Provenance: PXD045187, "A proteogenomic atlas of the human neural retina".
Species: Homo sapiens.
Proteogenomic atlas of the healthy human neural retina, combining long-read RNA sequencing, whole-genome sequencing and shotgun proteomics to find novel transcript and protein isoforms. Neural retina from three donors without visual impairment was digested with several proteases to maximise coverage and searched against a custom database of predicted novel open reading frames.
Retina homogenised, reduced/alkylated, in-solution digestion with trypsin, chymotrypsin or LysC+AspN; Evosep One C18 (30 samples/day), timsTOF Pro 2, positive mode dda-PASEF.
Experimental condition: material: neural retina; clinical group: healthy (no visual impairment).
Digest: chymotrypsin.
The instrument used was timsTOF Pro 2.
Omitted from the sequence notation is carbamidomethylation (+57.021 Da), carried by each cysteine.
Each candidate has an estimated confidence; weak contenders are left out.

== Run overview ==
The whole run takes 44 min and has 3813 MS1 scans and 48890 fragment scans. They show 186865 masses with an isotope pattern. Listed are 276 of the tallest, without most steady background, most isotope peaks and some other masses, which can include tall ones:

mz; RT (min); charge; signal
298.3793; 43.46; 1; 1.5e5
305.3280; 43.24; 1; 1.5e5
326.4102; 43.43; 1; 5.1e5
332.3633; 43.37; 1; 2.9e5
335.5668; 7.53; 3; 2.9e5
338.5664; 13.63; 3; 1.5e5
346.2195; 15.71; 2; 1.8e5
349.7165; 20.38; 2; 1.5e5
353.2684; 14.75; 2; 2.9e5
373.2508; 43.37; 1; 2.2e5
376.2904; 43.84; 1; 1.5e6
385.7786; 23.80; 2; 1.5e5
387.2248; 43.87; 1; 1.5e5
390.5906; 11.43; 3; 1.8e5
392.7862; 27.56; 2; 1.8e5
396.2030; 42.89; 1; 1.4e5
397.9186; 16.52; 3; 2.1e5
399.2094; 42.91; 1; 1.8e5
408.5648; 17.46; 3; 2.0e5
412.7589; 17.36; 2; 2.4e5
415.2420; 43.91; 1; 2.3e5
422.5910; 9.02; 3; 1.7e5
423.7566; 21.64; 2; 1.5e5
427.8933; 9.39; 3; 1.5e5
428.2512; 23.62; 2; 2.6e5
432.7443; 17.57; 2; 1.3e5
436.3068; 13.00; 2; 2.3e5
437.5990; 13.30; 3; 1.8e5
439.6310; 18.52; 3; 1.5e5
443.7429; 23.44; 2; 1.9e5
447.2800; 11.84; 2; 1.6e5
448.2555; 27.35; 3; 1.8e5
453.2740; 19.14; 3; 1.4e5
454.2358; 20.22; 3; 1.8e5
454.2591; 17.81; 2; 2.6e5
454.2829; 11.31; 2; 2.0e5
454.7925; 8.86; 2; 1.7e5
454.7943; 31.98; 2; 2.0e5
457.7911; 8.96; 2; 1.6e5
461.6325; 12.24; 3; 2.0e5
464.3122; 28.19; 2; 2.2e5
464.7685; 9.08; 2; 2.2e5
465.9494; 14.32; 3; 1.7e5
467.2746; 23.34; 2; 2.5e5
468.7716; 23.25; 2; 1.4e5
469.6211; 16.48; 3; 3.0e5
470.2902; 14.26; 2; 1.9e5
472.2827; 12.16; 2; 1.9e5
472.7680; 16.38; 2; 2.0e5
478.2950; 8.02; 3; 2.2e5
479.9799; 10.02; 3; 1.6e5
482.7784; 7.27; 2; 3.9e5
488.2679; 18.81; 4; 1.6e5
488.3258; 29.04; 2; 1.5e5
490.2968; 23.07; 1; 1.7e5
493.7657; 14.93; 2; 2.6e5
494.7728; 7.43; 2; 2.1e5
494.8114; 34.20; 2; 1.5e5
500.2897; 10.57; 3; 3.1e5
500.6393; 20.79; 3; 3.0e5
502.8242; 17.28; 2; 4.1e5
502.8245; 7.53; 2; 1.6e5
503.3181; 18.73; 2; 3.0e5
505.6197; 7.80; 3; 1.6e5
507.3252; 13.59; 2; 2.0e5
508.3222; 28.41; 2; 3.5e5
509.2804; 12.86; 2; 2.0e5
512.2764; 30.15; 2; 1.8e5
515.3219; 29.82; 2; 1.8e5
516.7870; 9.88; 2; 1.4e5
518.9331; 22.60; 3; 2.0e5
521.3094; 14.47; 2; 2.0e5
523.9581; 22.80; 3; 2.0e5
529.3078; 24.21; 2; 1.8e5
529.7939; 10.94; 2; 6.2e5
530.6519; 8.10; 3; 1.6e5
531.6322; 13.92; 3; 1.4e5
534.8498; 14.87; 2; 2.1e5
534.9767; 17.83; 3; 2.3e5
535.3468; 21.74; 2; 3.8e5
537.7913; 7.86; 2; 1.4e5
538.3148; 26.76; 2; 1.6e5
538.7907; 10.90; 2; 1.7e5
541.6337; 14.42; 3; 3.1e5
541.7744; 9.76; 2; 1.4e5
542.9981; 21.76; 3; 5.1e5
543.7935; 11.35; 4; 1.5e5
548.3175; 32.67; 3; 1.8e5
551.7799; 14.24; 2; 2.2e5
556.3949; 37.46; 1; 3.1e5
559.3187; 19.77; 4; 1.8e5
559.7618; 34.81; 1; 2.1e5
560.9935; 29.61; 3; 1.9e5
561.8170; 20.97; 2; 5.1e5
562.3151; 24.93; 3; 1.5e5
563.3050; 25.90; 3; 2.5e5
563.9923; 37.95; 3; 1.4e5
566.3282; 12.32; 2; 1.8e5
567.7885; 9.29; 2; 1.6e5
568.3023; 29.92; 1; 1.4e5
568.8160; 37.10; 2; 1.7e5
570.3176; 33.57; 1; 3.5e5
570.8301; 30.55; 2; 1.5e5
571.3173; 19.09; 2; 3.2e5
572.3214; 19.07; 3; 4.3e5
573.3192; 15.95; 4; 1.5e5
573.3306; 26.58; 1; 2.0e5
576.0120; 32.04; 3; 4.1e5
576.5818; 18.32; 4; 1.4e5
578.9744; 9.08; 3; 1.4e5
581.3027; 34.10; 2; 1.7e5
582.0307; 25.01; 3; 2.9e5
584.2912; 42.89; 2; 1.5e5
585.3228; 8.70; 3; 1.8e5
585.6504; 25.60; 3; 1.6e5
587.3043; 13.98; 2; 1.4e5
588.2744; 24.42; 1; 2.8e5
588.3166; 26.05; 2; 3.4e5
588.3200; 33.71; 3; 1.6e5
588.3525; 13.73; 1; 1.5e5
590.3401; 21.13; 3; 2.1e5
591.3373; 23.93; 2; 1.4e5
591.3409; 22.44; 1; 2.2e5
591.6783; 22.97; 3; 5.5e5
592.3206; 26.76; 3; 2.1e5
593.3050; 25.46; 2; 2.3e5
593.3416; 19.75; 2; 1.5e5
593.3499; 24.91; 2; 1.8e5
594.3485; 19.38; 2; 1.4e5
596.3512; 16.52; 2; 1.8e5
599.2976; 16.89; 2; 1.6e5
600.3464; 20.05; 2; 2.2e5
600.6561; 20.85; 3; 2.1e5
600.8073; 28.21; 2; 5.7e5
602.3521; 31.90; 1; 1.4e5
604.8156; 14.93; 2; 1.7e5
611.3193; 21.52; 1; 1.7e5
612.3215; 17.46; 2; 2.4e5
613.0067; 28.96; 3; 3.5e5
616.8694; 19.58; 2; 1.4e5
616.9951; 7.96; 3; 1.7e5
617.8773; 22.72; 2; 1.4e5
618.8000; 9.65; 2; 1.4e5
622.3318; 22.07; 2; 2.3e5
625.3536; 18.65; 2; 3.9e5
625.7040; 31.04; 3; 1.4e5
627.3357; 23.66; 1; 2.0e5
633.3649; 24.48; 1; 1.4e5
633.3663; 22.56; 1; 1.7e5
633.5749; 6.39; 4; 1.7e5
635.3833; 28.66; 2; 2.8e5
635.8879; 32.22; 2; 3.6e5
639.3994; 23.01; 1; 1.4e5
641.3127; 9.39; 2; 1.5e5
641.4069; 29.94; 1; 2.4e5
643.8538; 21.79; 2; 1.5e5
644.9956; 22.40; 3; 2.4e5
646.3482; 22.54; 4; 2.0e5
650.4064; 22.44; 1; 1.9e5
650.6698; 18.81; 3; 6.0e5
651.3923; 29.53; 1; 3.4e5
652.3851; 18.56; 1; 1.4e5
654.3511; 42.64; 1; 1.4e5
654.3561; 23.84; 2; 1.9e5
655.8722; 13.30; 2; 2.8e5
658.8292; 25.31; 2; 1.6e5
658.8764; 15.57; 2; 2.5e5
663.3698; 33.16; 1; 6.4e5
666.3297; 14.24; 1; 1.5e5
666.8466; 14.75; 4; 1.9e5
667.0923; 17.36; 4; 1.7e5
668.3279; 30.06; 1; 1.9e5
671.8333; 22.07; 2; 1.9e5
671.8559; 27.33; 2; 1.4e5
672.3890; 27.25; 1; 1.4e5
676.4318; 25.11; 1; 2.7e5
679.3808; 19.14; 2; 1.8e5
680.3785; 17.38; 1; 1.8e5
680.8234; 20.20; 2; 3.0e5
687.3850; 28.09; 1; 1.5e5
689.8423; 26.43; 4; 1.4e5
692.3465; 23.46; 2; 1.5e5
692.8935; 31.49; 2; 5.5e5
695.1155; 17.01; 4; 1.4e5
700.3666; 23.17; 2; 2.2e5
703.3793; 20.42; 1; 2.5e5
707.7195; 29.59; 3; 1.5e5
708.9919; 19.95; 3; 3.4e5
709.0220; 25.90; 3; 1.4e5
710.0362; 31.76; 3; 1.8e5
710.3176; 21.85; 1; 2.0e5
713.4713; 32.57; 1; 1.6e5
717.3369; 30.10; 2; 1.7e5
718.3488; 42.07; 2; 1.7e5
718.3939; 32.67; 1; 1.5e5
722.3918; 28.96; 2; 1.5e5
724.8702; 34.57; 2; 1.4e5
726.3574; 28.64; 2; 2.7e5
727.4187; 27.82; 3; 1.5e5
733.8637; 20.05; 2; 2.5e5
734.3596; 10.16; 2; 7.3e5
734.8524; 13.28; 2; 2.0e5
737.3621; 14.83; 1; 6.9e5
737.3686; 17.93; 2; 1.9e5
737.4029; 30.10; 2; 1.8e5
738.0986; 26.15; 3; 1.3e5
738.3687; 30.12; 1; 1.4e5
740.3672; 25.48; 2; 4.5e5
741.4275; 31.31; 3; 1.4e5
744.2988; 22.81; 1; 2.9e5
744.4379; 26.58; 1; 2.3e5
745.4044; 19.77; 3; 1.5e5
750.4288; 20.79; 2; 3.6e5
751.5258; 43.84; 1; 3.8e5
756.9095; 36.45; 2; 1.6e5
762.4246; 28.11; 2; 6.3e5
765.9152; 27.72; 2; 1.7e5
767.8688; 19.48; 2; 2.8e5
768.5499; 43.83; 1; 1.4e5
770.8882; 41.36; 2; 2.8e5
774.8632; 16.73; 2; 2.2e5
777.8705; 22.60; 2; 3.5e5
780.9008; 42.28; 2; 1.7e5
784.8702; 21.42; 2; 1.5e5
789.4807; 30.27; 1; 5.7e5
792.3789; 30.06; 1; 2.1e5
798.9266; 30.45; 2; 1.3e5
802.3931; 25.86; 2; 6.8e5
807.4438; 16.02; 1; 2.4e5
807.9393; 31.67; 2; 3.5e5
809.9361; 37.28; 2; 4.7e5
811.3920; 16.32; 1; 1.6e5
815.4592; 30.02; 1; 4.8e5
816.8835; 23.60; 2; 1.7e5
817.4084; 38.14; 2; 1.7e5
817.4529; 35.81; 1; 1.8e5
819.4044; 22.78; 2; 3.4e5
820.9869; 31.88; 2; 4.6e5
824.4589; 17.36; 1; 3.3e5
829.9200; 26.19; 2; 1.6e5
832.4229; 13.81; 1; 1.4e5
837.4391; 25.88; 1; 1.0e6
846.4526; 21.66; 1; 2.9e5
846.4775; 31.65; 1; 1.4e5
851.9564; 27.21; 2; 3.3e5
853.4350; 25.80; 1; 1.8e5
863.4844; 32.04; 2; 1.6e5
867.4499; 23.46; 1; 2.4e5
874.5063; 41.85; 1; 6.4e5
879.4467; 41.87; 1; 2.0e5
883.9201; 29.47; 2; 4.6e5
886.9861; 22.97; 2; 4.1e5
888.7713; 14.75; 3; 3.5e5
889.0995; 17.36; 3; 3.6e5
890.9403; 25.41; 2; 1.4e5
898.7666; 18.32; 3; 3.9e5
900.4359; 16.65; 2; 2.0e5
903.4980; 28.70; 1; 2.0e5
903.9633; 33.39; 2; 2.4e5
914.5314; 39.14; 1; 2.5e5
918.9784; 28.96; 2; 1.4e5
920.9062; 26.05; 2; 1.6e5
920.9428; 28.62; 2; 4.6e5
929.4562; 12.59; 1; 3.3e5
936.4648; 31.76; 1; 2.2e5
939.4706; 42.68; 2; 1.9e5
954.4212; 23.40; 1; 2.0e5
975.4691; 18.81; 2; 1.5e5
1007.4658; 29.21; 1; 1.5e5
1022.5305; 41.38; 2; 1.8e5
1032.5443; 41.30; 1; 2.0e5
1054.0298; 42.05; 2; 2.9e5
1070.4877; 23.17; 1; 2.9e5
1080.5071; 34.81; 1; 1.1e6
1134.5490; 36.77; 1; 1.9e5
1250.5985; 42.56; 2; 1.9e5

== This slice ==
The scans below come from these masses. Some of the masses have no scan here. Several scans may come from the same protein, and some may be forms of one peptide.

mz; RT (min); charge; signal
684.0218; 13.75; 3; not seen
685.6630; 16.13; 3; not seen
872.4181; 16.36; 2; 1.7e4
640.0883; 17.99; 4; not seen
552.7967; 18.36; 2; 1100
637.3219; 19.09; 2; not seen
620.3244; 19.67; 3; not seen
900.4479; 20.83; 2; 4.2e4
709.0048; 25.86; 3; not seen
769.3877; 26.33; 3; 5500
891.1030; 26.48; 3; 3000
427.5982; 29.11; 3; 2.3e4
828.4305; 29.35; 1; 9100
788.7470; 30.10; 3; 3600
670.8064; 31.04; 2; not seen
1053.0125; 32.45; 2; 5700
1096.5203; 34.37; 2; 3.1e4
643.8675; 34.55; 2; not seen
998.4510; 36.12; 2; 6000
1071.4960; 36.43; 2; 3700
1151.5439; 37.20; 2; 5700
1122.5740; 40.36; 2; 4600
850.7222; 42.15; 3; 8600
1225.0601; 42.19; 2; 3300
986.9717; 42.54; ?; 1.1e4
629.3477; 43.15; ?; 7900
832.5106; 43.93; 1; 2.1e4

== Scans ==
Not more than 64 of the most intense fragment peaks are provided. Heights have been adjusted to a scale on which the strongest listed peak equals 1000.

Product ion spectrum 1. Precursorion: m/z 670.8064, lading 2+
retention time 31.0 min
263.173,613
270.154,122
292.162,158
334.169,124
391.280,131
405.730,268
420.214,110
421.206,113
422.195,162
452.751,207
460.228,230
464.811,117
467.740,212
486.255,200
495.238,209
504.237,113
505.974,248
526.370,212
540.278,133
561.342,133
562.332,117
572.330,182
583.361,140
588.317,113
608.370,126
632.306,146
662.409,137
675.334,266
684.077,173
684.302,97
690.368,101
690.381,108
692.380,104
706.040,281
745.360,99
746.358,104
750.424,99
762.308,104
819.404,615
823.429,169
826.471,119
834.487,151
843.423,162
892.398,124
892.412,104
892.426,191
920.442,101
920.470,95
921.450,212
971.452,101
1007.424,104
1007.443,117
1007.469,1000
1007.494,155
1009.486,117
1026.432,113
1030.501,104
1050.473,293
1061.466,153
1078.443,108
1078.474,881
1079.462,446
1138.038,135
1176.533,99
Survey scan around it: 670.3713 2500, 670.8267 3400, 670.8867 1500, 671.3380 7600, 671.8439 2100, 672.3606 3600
Fragment annotation: 334.169 y3, 690.368 y6, 819.404 y7, 920.442 y8, 1007.469 y9, 1007.443 b9, 504.237 b9^2, 1078.474 b10, 762.308 b7-18, 495.238 b9-18^2, 1061.466 b10-17, 1050.473 a10, 1079.462 b10 iso1
First choice: (ac)-SGFSTEERAAPF
Estimated confidence: 99%
Runners-up: -

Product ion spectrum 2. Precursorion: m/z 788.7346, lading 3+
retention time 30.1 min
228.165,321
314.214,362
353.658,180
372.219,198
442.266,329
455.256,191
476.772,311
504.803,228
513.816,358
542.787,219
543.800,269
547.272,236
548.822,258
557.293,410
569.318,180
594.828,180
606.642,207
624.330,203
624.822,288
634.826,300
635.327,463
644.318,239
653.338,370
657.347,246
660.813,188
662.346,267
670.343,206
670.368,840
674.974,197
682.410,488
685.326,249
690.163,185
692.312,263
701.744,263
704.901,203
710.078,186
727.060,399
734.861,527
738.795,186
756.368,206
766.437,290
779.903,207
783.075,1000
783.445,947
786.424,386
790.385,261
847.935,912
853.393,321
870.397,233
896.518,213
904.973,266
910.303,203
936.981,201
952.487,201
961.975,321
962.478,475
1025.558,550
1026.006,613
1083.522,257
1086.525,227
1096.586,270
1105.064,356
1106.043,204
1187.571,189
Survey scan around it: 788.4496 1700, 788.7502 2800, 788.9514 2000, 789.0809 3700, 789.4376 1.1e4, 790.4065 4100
Fragment annotation: 682.410 y6, 783.445 y7, 896.518 y8, 1025.558 y9, 1096.586 y10, 548.822 y10^2, 847.935 y16^2, 961.975 y18^2, 1026.006 y19^2, 670.343 b6, 952.487 b9, 1083.522 b10, 634.826 b12^2, 734.861 b14^2, 1105.064 b21^2, 766.437 y7-17, 790.385 y15-18^2, 653.338 b6-17, 783.075 p-17^3, 635.327 b12^2 iso1, 962.478 y18^2 iso1
First choice: ANKQDLPNAMNAAEITDKLGLH
Estimated confidence: 99%
Runners-up: -

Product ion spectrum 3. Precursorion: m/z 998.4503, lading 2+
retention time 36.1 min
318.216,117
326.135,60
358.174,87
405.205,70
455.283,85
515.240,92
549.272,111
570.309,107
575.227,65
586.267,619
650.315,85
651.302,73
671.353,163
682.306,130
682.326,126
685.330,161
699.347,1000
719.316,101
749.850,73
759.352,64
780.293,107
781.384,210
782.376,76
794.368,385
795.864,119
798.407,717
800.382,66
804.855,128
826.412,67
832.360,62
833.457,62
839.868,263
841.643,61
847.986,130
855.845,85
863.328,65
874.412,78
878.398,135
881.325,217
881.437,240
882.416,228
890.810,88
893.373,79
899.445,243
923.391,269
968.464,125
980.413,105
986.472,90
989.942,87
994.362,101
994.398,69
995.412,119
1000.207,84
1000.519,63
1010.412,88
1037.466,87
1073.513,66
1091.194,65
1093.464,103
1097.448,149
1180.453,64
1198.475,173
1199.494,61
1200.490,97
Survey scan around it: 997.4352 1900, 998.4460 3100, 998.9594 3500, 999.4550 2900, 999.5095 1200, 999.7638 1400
Fragment annotation: 650.315 y5, 923.391 y8, 1010.412 y9, 1097.448 y10, 1198.475 y11, 586.267 b5, 699.347 b6, 798.407 b7, 899.445 b8, 986.472 b9, 1073.513 b10, 1180.453 y11-18, 326.135 b3-18, 682.306 b6-17, 781.384 b7-17, 881.437 b8-18, 882.416 b8-17, 968.464 b9-18, 989.942 p-17^2, 782.376 b7-17 iso1, 1199.494 y11 iso1
First choice: LDDNQIVTSSGDTTCALW
Estimated confidence: 90%
Runners-up: -

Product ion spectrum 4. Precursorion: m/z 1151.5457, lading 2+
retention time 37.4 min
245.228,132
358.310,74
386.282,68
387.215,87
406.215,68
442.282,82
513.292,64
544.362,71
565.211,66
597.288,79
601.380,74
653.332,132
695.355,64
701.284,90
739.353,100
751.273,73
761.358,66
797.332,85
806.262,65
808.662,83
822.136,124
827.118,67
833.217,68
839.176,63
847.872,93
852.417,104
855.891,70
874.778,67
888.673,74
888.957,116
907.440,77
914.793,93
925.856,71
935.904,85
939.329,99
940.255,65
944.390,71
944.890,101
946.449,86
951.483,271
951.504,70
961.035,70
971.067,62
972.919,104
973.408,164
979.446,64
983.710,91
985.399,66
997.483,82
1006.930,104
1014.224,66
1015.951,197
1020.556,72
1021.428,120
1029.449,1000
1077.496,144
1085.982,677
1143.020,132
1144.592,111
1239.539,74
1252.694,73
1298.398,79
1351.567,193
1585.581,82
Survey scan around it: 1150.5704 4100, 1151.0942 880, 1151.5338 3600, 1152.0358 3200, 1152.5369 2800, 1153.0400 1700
Fragment annotation: 1351.567 y12, 739.353 b7, 852.417 b8, 951.483 b9, 944.390 b17^2, 972.919 b18^2, 1029.449 b19^2, 1085.982 b20^2, 935.904 b17-17^2, 1077.496 b20-17^2, 1143.020 p-17^2, 944.890 b17^2 iso1, 973.408 b18^2 iso1
First choice: AHTNVESLVNEYDDNGEGIIL
Estimated confidence: 90%
Runners-up: -

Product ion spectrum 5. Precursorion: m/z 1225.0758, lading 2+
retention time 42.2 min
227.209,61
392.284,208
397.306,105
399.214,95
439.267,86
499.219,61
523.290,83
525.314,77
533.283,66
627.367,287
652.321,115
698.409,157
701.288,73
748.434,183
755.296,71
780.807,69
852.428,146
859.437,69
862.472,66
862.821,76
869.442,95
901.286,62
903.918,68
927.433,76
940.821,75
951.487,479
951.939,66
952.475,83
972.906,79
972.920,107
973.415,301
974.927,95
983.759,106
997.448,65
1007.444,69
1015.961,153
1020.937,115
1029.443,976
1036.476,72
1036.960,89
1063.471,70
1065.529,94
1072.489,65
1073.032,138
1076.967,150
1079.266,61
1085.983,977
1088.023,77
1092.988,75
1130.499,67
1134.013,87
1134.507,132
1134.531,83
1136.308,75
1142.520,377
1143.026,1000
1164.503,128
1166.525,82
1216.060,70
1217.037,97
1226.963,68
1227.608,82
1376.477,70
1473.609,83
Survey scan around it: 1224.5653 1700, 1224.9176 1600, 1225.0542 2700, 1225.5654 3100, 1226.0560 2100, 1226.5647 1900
Compared with scan 4, this peptide measures about 147.06 Da heavier. The peaks in common include that scan's b8, b9, b18^2, b19^2 and b20^2.
Fragment annotation: 748.434 y7, 862.472 y8, 652.321 b6, 852.428 b8, 951.487 b9, 1065.529 b10, 972.920 b18^2, 1029.443 b19^2, 1085.983 b20^2, 1142.520 b21^2, 1020.937 b19-17^2, 1076.967 b20-18^2, 1134.013 b21-17^2, 1216.060 p-18^2, 952.475 b9 iso1, 1134.507 b21-17^2 iso1, 1134.531 b21-17^2 iso1, 1143.026 b21^2 iso1
First choice: AHTNVESLVNEYDDNGEGIILF
Estimated confidence: 90%
Runners-up: -

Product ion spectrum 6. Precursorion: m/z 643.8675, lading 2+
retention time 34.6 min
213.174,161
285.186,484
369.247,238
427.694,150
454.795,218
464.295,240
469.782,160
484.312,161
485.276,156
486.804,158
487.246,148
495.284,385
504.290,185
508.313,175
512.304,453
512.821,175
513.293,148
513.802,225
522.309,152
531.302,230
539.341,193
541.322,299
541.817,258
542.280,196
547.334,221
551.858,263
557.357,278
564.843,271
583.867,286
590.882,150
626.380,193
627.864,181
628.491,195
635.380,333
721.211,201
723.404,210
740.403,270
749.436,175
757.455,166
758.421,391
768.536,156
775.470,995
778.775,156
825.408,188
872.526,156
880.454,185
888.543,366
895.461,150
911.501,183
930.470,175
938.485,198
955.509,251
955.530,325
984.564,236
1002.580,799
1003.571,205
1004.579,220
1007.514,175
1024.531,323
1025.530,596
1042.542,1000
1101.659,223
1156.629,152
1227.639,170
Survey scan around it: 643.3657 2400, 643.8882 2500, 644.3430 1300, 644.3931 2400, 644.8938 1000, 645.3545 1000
Fragment annotation: 775.470 y7, 888.543 y8, 1002.580 y9, 1101.659 y10, 512.304 b5, 955.530 b9, 1042.542 b10, 757.455 y7-18, 758.421 y7-17, 984.564 y9-18, 825.408 b8-17, 938.485 b9-17, 1024.531 b10-18, 1025.530 b10-17, 635.380 p-17^2, 1003.571 y9 iso1, 1004.579 y9 iso2
First choice: ANVNLSKDLSLL
Estimated confidence: 99%
Runners-up: -

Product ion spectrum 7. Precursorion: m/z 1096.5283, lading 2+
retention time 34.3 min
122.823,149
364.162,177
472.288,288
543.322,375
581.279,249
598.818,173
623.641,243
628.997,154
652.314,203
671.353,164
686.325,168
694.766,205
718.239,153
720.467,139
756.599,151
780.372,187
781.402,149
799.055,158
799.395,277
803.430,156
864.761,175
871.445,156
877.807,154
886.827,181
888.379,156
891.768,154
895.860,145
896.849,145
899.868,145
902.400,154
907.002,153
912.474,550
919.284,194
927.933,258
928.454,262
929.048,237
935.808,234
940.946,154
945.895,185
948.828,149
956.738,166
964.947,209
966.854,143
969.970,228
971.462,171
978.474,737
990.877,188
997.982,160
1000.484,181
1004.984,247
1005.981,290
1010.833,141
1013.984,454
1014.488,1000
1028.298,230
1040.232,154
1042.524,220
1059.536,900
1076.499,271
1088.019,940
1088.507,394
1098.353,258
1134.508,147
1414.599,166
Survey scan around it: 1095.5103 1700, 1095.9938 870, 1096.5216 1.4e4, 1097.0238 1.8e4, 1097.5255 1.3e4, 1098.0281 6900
Fragment annotation: 581.279 y5, 652.314 y6, 780.372 y7, 1076.499 y10, 671.353 b7, 799.395 b8, 912.474 b9, 1059.536 b10, 927.933 b18^2, 978.474 b19^2, 1013.984 b20^2, 781.402 b8-18, 1042.524 b10-17, 598.818 b12-17^2, 969.970 b19-17^2, 1004.984 b20-18^2, 1088.019 p-17^2, 1014.488 b20^2 iso1, 1088.507 p-17^2 iso1
First choice: DGKAVAEQLFGPQAQAENTAF
Estimated confidence: 99%
Runners-up: -

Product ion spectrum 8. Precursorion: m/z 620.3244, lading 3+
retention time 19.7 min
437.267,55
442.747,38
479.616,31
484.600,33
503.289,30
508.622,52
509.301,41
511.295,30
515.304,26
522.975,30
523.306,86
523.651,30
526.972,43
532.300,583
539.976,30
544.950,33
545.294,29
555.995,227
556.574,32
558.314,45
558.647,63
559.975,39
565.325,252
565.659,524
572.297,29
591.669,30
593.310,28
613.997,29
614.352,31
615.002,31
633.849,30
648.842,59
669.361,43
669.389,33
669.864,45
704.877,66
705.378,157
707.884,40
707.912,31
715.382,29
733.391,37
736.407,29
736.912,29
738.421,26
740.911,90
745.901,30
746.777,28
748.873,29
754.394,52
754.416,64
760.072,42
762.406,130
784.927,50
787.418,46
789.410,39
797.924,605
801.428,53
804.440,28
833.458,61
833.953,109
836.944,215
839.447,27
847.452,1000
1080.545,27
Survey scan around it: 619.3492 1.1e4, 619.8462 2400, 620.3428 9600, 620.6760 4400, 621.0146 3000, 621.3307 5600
Fragment annotation: 787.418 y8, 736.912 y14^2, 801.428 y15^2, 836.944 y16^2, 515.304 b5, 648.842 b12^2, 705.378 b13^2, 762.406 b15^2, 797.924 b16^2, 847.452 b17^2, 789.410 b16-17^2
First choice: SVAEKTKEQASHLGGAVF
Estimated confidence: 99%
Runners-up: -

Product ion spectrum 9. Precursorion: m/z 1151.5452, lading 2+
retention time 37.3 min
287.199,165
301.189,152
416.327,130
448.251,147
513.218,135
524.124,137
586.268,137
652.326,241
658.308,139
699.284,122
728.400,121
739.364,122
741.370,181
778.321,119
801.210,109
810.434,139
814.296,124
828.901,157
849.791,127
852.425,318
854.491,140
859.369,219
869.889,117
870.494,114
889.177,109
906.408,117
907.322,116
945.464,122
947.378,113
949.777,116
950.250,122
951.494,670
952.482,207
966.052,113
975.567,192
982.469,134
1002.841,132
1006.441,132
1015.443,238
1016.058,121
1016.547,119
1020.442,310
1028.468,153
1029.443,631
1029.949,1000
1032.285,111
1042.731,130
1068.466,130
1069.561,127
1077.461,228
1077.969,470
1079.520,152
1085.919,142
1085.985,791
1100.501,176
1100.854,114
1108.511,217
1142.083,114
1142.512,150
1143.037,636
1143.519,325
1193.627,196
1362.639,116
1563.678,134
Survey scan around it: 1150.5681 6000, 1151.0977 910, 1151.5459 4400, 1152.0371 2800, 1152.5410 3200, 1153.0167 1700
The same precursor as scan 4 and at about the same time. Recurring here: scan 4's b7, b8, b9, b19^2 and b20^2.
Fragment annotation: 945.464 y9, 1108.511 y10, 652.326 b6, 739.364 b7, 852.425 b8, 951.494 b9, 1029.443 b19^2, 1085.985 b20^2, 1020.442 b19-18^2, 1077.461 b20-17^2, 1142.512 p-18^2, 1143.037 p-17^2, 952.482 b9 iso1, 1029.949 b19^2 iso1, 1077.969 b20-17^2 iso1
First choice: AHTNVESLVNEYDDNGEGIIL
Estimated confidence: 90%
Runners-up: -

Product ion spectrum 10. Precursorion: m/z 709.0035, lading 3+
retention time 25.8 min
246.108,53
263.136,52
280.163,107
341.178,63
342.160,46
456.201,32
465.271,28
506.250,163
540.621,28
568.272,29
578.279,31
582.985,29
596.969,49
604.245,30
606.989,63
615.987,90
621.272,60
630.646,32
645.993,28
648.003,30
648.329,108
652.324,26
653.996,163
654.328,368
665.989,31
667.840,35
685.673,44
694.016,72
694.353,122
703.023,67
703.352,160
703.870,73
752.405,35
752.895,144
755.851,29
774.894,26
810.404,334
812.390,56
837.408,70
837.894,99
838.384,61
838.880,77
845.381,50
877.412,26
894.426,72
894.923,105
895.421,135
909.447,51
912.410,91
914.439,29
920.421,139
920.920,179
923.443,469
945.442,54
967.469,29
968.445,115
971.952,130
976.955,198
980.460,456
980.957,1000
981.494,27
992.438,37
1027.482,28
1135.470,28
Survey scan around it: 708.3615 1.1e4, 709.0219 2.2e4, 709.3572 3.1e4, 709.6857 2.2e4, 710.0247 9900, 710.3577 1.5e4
Fragment annotation: 621.272 y5, 755.851 y12^2, 812.390 y13^2, 920.421 y15^2, 976.955 y16^2, 752.405 b7, 912.410 b8, 1027.482 b9, 578.279 b10^2, 703.352 b12^2, 752.895 b13^2, 810.404 b14^2, 923.443 b16^2, 980.460 b17^2, 604.245 y5-17, 968.445 y16-17^2, 894.426 b8-18, 694.353 b12-18^2, 914.439 b16-18^2, 971.952 b17-17^2, 703.023 p-18^3, 920.920 y15^2 iso1, 980.957 b17^2 iso1
First choice: ATLSELHCDKLHVDPENF
Estimated confidence: 99%
Runners-up: -

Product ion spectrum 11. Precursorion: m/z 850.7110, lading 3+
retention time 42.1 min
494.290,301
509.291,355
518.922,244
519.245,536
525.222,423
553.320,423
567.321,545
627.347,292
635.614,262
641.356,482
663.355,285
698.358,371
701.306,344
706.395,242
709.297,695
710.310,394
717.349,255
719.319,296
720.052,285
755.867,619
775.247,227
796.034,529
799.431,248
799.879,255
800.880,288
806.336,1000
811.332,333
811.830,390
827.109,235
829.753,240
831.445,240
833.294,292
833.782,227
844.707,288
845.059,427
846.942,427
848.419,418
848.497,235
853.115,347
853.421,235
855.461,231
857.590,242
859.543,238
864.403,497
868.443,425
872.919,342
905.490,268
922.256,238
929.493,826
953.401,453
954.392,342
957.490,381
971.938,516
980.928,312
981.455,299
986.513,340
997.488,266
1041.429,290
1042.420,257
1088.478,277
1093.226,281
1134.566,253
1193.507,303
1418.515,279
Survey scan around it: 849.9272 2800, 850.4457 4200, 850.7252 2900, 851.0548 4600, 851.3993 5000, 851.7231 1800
Fragment annotation: 519.245 y4, 719.319 y6, 806.336 y7, 953.401 y8, 709.297 y12^2, 811.332 y14^2, 717.349 b7, 929.493 b9, 986.513 b10, 567.321 b11^2, 698.358 b13^2, 755.867 b14^2, 872.919 b16^2, 980.928 b18^2, 701.306 y6-18, 864.403 b16-17^2, 971.938 b18-18^2, 844.707 p-18^3, 845.059 p-17^3, 811.830 y14^2 iso1, 954.392 y8 iso1
First choice: ISDKDASIVGFFDDSFSEAHSEF
Estimated confidence: 90%
Runners-up: -

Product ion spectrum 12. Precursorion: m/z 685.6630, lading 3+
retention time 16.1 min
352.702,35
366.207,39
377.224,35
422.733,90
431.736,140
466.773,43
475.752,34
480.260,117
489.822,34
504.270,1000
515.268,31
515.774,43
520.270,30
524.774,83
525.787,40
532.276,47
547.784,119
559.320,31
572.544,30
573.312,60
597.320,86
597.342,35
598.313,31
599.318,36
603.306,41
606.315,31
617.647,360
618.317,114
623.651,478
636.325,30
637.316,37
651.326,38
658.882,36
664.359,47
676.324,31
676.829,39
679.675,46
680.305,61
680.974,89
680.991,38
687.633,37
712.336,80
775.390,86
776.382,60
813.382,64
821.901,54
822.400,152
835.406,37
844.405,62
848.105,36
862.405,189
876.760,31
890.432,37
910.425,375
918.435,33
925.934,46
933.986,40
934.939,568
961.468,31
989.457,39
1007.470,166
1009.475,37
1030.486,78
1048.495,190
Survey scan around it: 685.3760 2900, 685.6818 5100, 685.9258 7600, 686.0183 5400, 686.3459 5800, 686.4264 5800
Fragment annotation: 597.320 y5, 712.336 y6, 813.382 y7, 910.425 y8, 1007.470 y9, 821.901 y16^2, 934.939 y18^2, 890.432 b9, 961.468 b10, 1048.495 b11, 524.774 b11^2, 989.457 y9-18, 925.934 y18-18^2, 1030.486 b11-18, 679.675 p-18^3, 598.313 y5 iso1
First choice: SVPEPHAATASPPTDGTTRY
Estimated confidence: 90%
Runners-up: -

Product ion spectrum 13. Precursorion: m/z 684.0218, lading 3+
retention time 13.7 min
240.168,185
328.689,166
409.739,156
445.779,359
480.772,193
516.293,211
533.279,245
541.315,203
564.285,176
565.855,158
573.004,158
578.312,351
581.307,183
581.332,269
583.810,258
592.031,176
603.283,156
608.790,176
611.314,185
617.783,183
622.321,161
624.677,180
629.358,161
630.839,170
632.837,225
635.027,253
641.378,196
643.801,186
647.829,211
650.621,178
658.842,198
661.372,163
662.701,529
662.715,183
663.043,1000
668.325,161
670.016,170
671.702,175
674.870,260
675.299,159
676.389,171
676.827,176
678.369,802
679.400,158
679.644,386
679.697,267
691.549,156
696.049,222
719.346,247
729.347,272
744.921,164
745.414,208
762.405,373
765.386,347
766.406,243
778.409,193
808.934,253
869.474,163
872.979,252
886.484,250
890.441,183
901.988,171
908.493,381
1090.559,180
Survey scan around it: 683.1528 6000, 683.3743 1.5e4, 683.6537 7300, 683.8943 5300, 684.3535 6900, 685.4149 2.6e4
Fragment annotation: 661.372 y6, 762.405 y7, 1090.559 y10, 581.307 y11^2, 808.934 y16^2, 872.979 y17^2, 908.493 y18^2, 719.346 b7, 662.701 p-64^3, 678.369 p-17^3, 663.043 p-64^3 iso1
First choice: SM(ox)AKEGVVAAAEKTKQGVTE
Estimated confidence: 75%
Runners-up: -

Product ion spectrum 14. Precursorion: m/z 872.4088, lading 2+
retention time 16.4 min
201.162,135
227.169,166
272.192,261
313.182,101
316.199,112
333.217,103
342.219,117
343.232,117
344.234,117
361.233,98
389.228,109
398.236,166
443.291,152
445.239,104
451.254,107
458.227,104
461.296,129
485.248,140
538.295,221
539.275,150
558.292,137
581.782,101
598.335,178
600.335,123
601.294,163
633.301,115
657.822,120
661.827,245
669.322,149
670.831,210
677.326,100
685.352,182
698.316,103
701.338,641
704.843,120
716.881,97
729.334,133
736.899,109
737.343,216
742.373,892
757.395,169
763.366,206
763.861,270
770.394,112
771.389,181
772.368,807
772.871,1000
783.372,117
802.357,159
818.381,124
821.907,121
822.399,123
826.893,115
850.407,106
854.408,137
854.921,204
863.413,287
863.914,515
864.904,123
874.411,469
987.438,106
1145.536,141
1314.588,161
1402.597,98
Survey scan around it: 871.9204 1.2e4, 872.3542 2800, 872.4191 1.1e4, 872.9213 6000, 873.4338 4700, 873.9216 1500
Fragment annotation: 598.335 y4, 685.352 y5, 742.373 y6, 987.438 y8, 1314.588 y13, 657.822 y13^2, 701.338 y14^2, 772.368 y16^2, 821.907 y17^2, 601.294 b8, 757.395 b10, 770.394 b17^2, 763.366 y16-18^2, 763.861 y16-17^2, 854.408 b11-17, 633.301 b15-18^2, 863.413 p-18^2, 863.914 p-17^2, 772.871 y16^2 iso1, 822.399 y17^2 iso1
First choice: TVAASGGGGVNMGSHQKW
Estimated confidence: 99%
Runners-up: -

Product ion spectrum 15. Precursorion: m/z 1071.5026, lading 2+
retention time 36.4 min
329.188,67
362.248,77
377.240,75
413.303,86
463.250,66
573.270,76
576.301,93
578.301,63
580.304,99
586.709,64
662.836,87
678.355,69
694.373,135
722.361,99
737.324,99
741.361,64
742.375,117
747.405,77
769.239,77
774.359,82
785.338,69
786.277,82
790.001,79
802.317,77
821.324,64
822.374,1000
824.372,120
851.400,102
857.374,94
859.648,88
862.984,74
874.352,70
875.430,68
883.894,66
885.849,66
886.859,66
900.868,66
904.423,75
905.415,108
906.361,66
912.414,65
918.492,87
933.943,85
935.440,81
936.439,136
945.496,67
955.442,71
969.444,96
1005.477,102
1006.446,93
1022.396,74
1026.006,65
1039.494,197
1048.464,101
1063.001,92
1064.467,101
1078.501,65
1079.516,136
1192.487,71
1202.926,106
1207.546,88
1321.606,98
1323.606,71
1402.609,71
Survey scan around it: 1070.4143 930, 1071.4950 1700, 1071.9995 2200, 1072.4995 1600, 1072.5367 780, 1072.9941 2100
Fragment annotation: 463.250 y4, 578.301 y5, 822.374 y7, 935.440 y8, 1064.467 y9, 933.943 y16^2, 969.444 y17^2, 722.361 b7, 851.400 b8, 1078.501 b10, 1207.546 b11, 1005.477 b18^2, 580.304 y10-18^2, 1402.609 y12-18, 1039.494 p-64^2, 1063.001 p-17^2
First choice: FGAFGEIENIELPM(ox)DTKTN
Estimated confidence: 99%
Runners-up: -

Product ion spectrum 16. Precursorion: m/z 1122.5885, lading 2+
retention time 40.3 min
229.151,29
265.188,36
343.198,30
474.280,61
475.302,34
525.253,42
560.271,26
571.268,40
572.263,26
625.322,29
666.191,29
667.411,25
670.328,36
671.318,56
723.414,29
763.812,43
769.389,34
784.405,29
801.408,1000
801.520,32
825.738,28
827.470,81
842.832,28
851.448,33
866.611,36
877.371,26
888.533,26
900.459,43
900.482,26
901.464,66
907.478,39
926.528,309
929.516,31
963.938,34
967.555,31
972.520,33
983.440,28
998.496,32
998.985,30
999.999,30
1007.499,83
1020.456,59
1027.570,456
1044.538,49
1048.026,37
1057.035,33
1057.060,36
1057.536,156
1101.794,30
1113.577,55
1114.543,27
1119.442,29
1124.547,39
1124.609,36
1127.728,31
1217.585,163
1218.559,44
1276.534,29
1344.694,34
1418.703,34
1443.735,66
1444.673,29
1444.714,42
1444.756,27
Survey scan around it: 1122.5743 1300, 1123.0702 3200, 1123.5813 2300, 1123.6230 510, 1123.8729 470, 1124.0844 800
Fragment annotation: 801.408 y7, 900.459 y8, 1217.585 y11, 827.470 b7, 926.528 b8, 1027.570 b9, 1124.609 b10, 1344.694 b12, 1443.735 b13, 1007.499 b18^2, 1057.035 b19^2, 1057.536 y19-17^2, 998.496 b18-18^2, 998.985 b18-17^2, 1048.026 b19-18^2, 1113.577 p-18^2, 1444.714 b13 iso1, 1444.756 b13 iso1
First choice: LSDLERLVTPGYVPTEQDVL
Estimated confidence: 90%
Runners-up: -

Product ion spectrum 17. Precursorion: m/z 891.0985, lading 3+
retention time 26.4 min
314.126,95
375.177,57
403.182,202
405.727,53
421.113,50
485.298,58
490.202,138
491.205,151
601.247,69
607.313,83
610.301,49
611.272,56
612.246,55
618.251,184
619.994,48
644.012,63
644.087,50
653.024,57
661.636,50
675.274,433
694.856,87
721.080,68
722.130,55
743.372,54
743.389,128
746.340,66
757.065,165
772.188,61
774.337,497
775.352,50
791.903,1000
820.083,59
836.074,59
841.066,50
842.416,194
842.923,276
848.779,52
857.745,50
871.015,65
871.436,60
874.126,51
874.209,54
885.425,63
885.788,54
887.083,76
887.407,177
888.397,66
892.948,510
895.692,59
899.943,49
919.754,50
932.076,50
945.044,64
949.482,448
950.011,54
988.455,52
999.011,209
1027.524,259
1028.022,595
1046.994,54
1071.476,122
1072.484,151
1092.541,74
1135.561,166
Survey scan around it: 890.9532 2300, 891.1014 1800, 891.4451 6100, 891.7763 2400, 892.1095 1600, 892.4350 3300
Fragment annotation: 694.856 y11^2, 743.372 y12^2, 791.903 y13^2, 842.416 y14^2, 892.948 y15^2, 949.482 y16^2, 999.011 y17^2, 1027.524 y18^2, 618.251 b6, 675.274 b7, 774.337 b8, 887.407 b9, 988.455 b10, 1071.476 b11-18, 1072.484 b11-17, 746.340 a8, 885.425 p-17^3, 775.352 b8 iso1, 842.923 y14^2 iso1, 888.397 b9 iso1, 1028.022 y18^2 iso1
First choice: (ac)-SSDASQGVITTPPPPSMPHKERYF
Estimated confidence: 90%
Runners-up: -

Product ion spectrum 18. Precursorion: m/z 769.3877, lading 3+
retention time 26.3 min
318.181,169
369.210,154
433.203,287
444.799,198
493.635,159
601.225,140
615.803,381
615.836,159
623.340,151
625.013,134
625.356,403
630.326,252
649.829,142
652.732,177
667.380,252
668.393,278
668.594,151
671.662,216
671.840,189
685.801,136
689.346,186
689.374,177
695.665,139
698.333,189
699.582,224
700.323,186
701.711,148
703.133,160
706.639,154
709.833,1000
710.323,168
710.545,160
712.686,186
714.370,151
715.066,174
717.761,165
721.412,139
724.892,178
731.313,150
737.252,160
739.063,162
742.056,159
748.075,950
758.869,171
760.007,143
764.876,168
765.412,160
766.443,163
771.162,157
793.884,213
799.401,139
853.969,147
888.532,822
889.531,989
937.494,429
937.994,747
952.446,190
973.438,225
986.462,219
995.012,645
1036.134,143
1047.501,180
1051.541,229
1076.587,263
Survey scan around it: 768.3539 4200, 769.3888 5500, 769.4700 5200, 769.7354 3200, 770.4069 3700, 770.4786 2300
Fragment annotation: 888.532 y8, 1076.587 y10, 667.380 y12^2, 724.892 y13^2, 937.494 y17^2, 995.012 y18^2, 1051.541 y19^2, 973.438 b9, 615.803 b11^2, 709.833 b13^2, 986.462 y18-17^2, 799.401 b15-17^2, 369.210 int. PVTA, 710.323 b13^2 iso1, 937.994 y17^2 iso1
First choice: GM(ox)LDPAEKDEKGMPVTARVVF
Estimated confidence: 90%
Runners-up: -

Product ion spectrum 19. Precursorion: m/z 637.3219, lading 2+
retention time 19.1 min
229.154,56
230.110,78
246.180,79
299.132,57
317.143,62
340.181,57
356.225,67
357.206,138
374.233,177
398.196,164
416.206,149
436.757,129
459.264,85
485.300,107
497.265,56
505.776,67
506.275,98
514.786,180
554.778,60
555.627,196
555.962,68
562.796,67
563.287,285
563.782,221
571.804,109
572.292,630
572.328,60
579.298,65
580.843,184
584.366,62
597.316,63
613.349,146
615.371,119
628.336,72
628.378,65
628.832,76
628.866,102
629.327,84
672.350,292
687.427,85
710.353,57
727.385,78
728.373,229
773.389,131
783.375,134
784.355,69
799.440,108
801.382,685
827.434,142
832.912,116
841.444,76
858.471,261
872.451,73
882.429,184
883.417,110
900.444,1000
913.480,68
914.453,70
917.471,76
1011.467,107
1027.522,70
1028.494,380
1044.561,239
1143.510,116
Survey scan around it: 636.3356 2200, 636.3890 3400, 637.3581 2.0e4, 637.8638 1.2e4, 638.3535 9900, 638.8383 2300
Fragment annotation: 858.471 y7, 1044.561 y9, 672.350 b6, 801.382 b7, 900.444 b8, 1028.494 b9, 841.444 y7-17, 1027.522 y9-17, 571.804 y10-17^2, 783.375 b7-18, 784.355 b7-17, 882.429 b8-18, 883.417 b8-17, 1011.467 b9-17, 773.389 a7, 872.451 a8, 628.336 p-18^2, 628.832 p-17^2, 356.225 int. VKQ, 629.327 p-17^2 iso1
First choice: NDSVKQEVQNL
Estimated confidence: 99%
Runners-up: -

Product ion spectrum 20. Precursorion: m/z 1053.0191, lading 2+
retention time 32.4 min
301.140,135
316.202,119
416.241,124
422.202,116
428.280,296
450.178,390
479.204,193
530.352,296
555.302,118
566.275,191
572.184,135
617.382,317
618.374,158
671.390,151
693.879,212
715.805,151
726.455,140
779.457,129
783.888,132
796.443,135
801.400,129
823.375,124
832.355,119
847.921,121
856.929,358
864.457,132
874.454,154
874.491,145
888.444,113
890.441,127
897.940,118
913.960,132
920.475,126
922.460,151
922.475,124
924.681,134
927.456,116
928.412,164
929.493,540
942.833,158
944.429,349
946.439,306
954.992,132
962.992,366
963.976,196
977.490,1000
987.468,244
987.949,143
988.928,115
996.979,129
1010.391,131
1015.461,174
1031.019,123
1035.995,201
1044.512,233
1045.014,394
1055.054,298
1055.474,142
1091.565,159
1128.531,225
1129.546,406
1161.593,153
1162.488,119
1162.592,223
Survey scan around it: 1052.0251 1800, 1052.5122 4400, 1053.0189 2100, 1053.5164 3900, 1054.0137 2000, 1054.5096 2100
Fragment annotation: 617.382 y6, 920.475 y9, 977.490 y10, 1161.593 y12, 929.493 y19^2, 944.429 b9, 1015.461 b10, 1128.531 b11, 987.468 b20^2, 963.976 y20-18^2, 1044.512 p-17^2, 618.374 y6 iso1, 1045.014 p-17^2 iso1
First choice: CSMAGPNLIAIGSSESAQKAL
Estimated confidence: 90%
Runners-up: -

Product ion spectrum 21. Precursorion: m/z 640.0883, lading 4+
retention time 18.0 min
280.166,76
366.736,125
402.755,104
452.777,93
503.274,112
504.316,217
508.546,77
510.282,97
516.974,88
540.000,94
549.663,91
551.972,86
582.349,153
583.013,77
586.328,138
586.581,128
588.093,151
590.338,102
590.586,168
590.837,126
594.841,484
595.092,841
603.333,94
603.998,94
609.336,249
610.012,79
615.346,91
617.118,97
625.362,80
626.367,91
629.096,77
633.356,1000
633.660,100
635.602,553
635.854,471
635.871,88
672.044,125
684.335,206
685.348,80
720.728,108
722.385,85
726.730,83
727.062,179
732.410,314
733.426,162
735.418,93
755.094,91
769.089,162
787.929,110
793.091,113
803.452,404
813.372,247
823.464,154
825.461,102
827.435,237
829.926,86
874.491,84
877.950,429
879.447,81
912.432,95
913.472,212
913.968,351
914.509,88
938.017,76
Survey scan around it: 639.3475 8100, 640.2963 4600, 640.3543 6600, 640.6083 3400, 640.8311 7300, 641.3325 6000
Fragment annotation: 510.282 y4, 684.335 y6, 813.372 y7, 912.432 y8, 827.435 y15^2, 551.972 y15^3, 877.950 y16^2, 913.472 y17^2, 609.336 y17^3, 685.348 y19^3, 504.316 b4, 633.356 b5, 732.410 b6, 803.452 b7, 823.464 b15^2, 582.349 b16^3, 625.362 b17^3, 769.089 b21^3, 615.346 b5-18, 635.602 p-18^4, 635.854 p-17^4, 913.968 y17^2 iso1
First choice: RYLAEVATGEKRATVVESSEKAY
Estimated confidence: 90%
Runners-up: -

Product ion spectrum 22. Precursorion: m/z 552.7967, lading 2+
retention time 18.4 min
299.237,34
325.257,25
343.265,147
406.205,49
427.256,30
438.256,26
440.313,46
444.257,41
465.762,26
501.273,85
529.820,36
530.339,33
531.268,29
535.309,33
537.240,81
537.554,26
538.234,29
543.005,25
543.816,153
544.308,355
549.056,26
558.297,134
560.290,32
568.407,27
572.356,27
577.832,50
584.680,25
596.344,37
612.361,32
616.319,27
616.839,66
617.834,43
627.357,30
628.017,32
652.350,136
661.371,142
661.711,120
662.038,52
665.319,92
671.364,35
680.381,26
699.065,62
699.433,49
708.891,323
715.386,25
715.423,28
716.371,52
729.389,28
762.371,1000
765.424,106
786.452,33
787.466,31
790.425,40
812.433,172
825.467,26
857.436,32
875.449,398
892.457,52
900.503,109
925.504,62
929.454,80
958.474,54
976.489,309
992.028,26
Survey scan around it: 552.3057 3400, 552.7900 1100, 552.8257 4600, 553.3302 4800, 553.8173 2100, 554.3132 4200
Fragment annotation: 665.319 y6, 762.371 y7, 875.449 y8, 976.489 y9, 568.407 b5, 699.433 b6, 786.452 b7, 900.503 b9, 857.436 y8-18, 958.474 y9-18, 825.467 b8-18, 543.816 p-18^2, 544.308 p-17^2, 787.466 b7 iso1
First choice: KTLPKMSGGW
Estimated confidence: 99%
Runners-up: -

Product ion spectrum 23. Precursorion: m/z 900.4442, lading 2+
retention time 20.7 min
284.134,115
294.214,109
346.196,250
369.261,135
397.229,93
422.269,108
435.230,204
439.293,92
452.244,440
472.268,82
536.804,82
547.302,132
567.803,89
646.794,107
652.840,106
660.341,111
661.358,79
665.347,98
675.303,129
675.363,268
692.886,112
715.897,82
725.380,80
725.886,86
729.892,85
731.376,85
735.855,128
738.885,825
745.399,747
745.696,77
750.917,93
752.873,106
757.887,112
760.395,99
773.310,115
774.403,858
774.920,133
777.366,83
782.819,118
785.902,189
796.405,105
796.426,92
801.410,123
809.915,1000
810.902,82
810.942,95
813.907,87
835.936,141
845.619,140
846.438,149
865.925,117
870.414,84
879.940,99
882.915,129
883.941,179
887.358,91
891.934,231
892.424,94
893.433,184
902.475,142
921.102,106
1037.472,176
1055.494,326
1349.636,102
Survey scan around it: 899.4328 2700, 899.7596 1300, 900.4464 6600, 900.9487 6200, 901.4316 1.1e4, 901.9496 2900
Fragment annotation: 745.399 y7, 846.438 y8, 796.405 y14^2, 1055.494 b9, 738.885 b13^2, 774.403 b14^2, 809.915 b15^2, 660.341 b6-18, 1037.472 b9-18, 567.803 b10-18^2, 729.892 b13-18^2, 801.410 b15-17^2, 891.934 p-17^2, 892.424 p-17^2 iso1
First choice: AHHFGKEFTPPVQAAY
Estimated confidence: 90%
Runners-up: -

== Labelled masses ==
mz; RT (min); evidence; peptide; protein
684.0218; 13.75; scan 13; SM(ox)AKEGVVAAAEKTKQGVTE (uncertain); SNCB, if the peptide is right
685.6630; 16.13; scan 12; SVPEPHAATASPPTDGTTRY; MAP1A
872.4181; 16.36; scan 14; TVAASGGGGVNMGSHQKW; ADD3
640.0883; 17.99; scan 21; RYLAEVATGEKRATVVESSEKAY; YWHAG
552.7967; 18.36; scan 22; KTLPKMSGGW; C1QBP
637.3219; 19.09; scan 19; NDSVKQEVQNL; DPYSL3
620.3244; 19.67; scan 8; SVAEKTKEQASHLGGAVF; SNCB
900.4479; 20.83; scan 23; AHHFGKEFTPPVQAAY; HBB (or a close relative)
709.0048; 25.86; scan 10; ATLSELHCDKLHVDPENF; HBB (or a close relative)
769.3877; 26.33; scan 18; GM(ox)LDPAEKDEKGMPVTARVVF; PRDX6
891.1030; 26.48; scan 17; (ac)-SSDASQGVITTPPPPSMPHKERYF; ADD3
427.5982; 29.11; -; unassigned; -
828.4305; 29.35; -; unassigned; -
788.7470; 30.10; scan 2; ANKQDLPNAMNAAEITDKLGLH; ARF1 (or a close relative)
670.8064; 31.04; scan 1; (ac)-SGFSTEERAAPF; PPA1
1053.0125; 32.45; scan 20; CSMAGPNLIAIGSSESAQKAL; DDAH1
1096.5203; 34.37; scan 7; DGKAVAEQLFGPQAQAENTAF; RLBP1
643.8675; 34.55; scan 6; ANVNLSKDLSLL; CRYZ
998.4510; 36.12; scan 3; LDDNQIVTSSGDTTCALW; GNB1
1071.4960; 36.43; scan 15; FGAFGEIENIELPM(ox)DTKTN; HNRNPDL
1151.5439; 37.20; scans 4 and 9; AHTNVESLVNEYDDNGEGIIL; PDIA3
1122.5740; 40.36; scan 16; LSDLERLVTPGYVPTEQDVL; GNAT1
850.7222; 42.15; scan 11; ISDKDASIVGFFDDSFSEAHSEF; PDIA3
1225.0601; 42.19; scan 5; AHTNVESLVNEYDDNGEGIILF; PDIA3
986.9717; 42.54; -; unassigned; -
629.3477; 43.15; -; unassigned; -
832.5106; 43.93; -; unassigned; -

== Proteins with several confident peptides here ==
- Scans 4, 5, 9 and 11: 3 peptides of Protein disulfide-isomerase A3 (PDIA3, P30101). These scans cover residues 149-171 and 185-206 of its 505 residues.
- Scans 10 and 23: 2 peptides of Hemoglobin subunit beta (HBB, P68871). These scans cover residues 87-104 and 116-131 of its 147 residues.
- Scans 14 and 17: 2 peptides of Gamma-adducin (ADD3, Q9UEY8). These scans cover residues 2-25 and 347-364 of its 706 residues.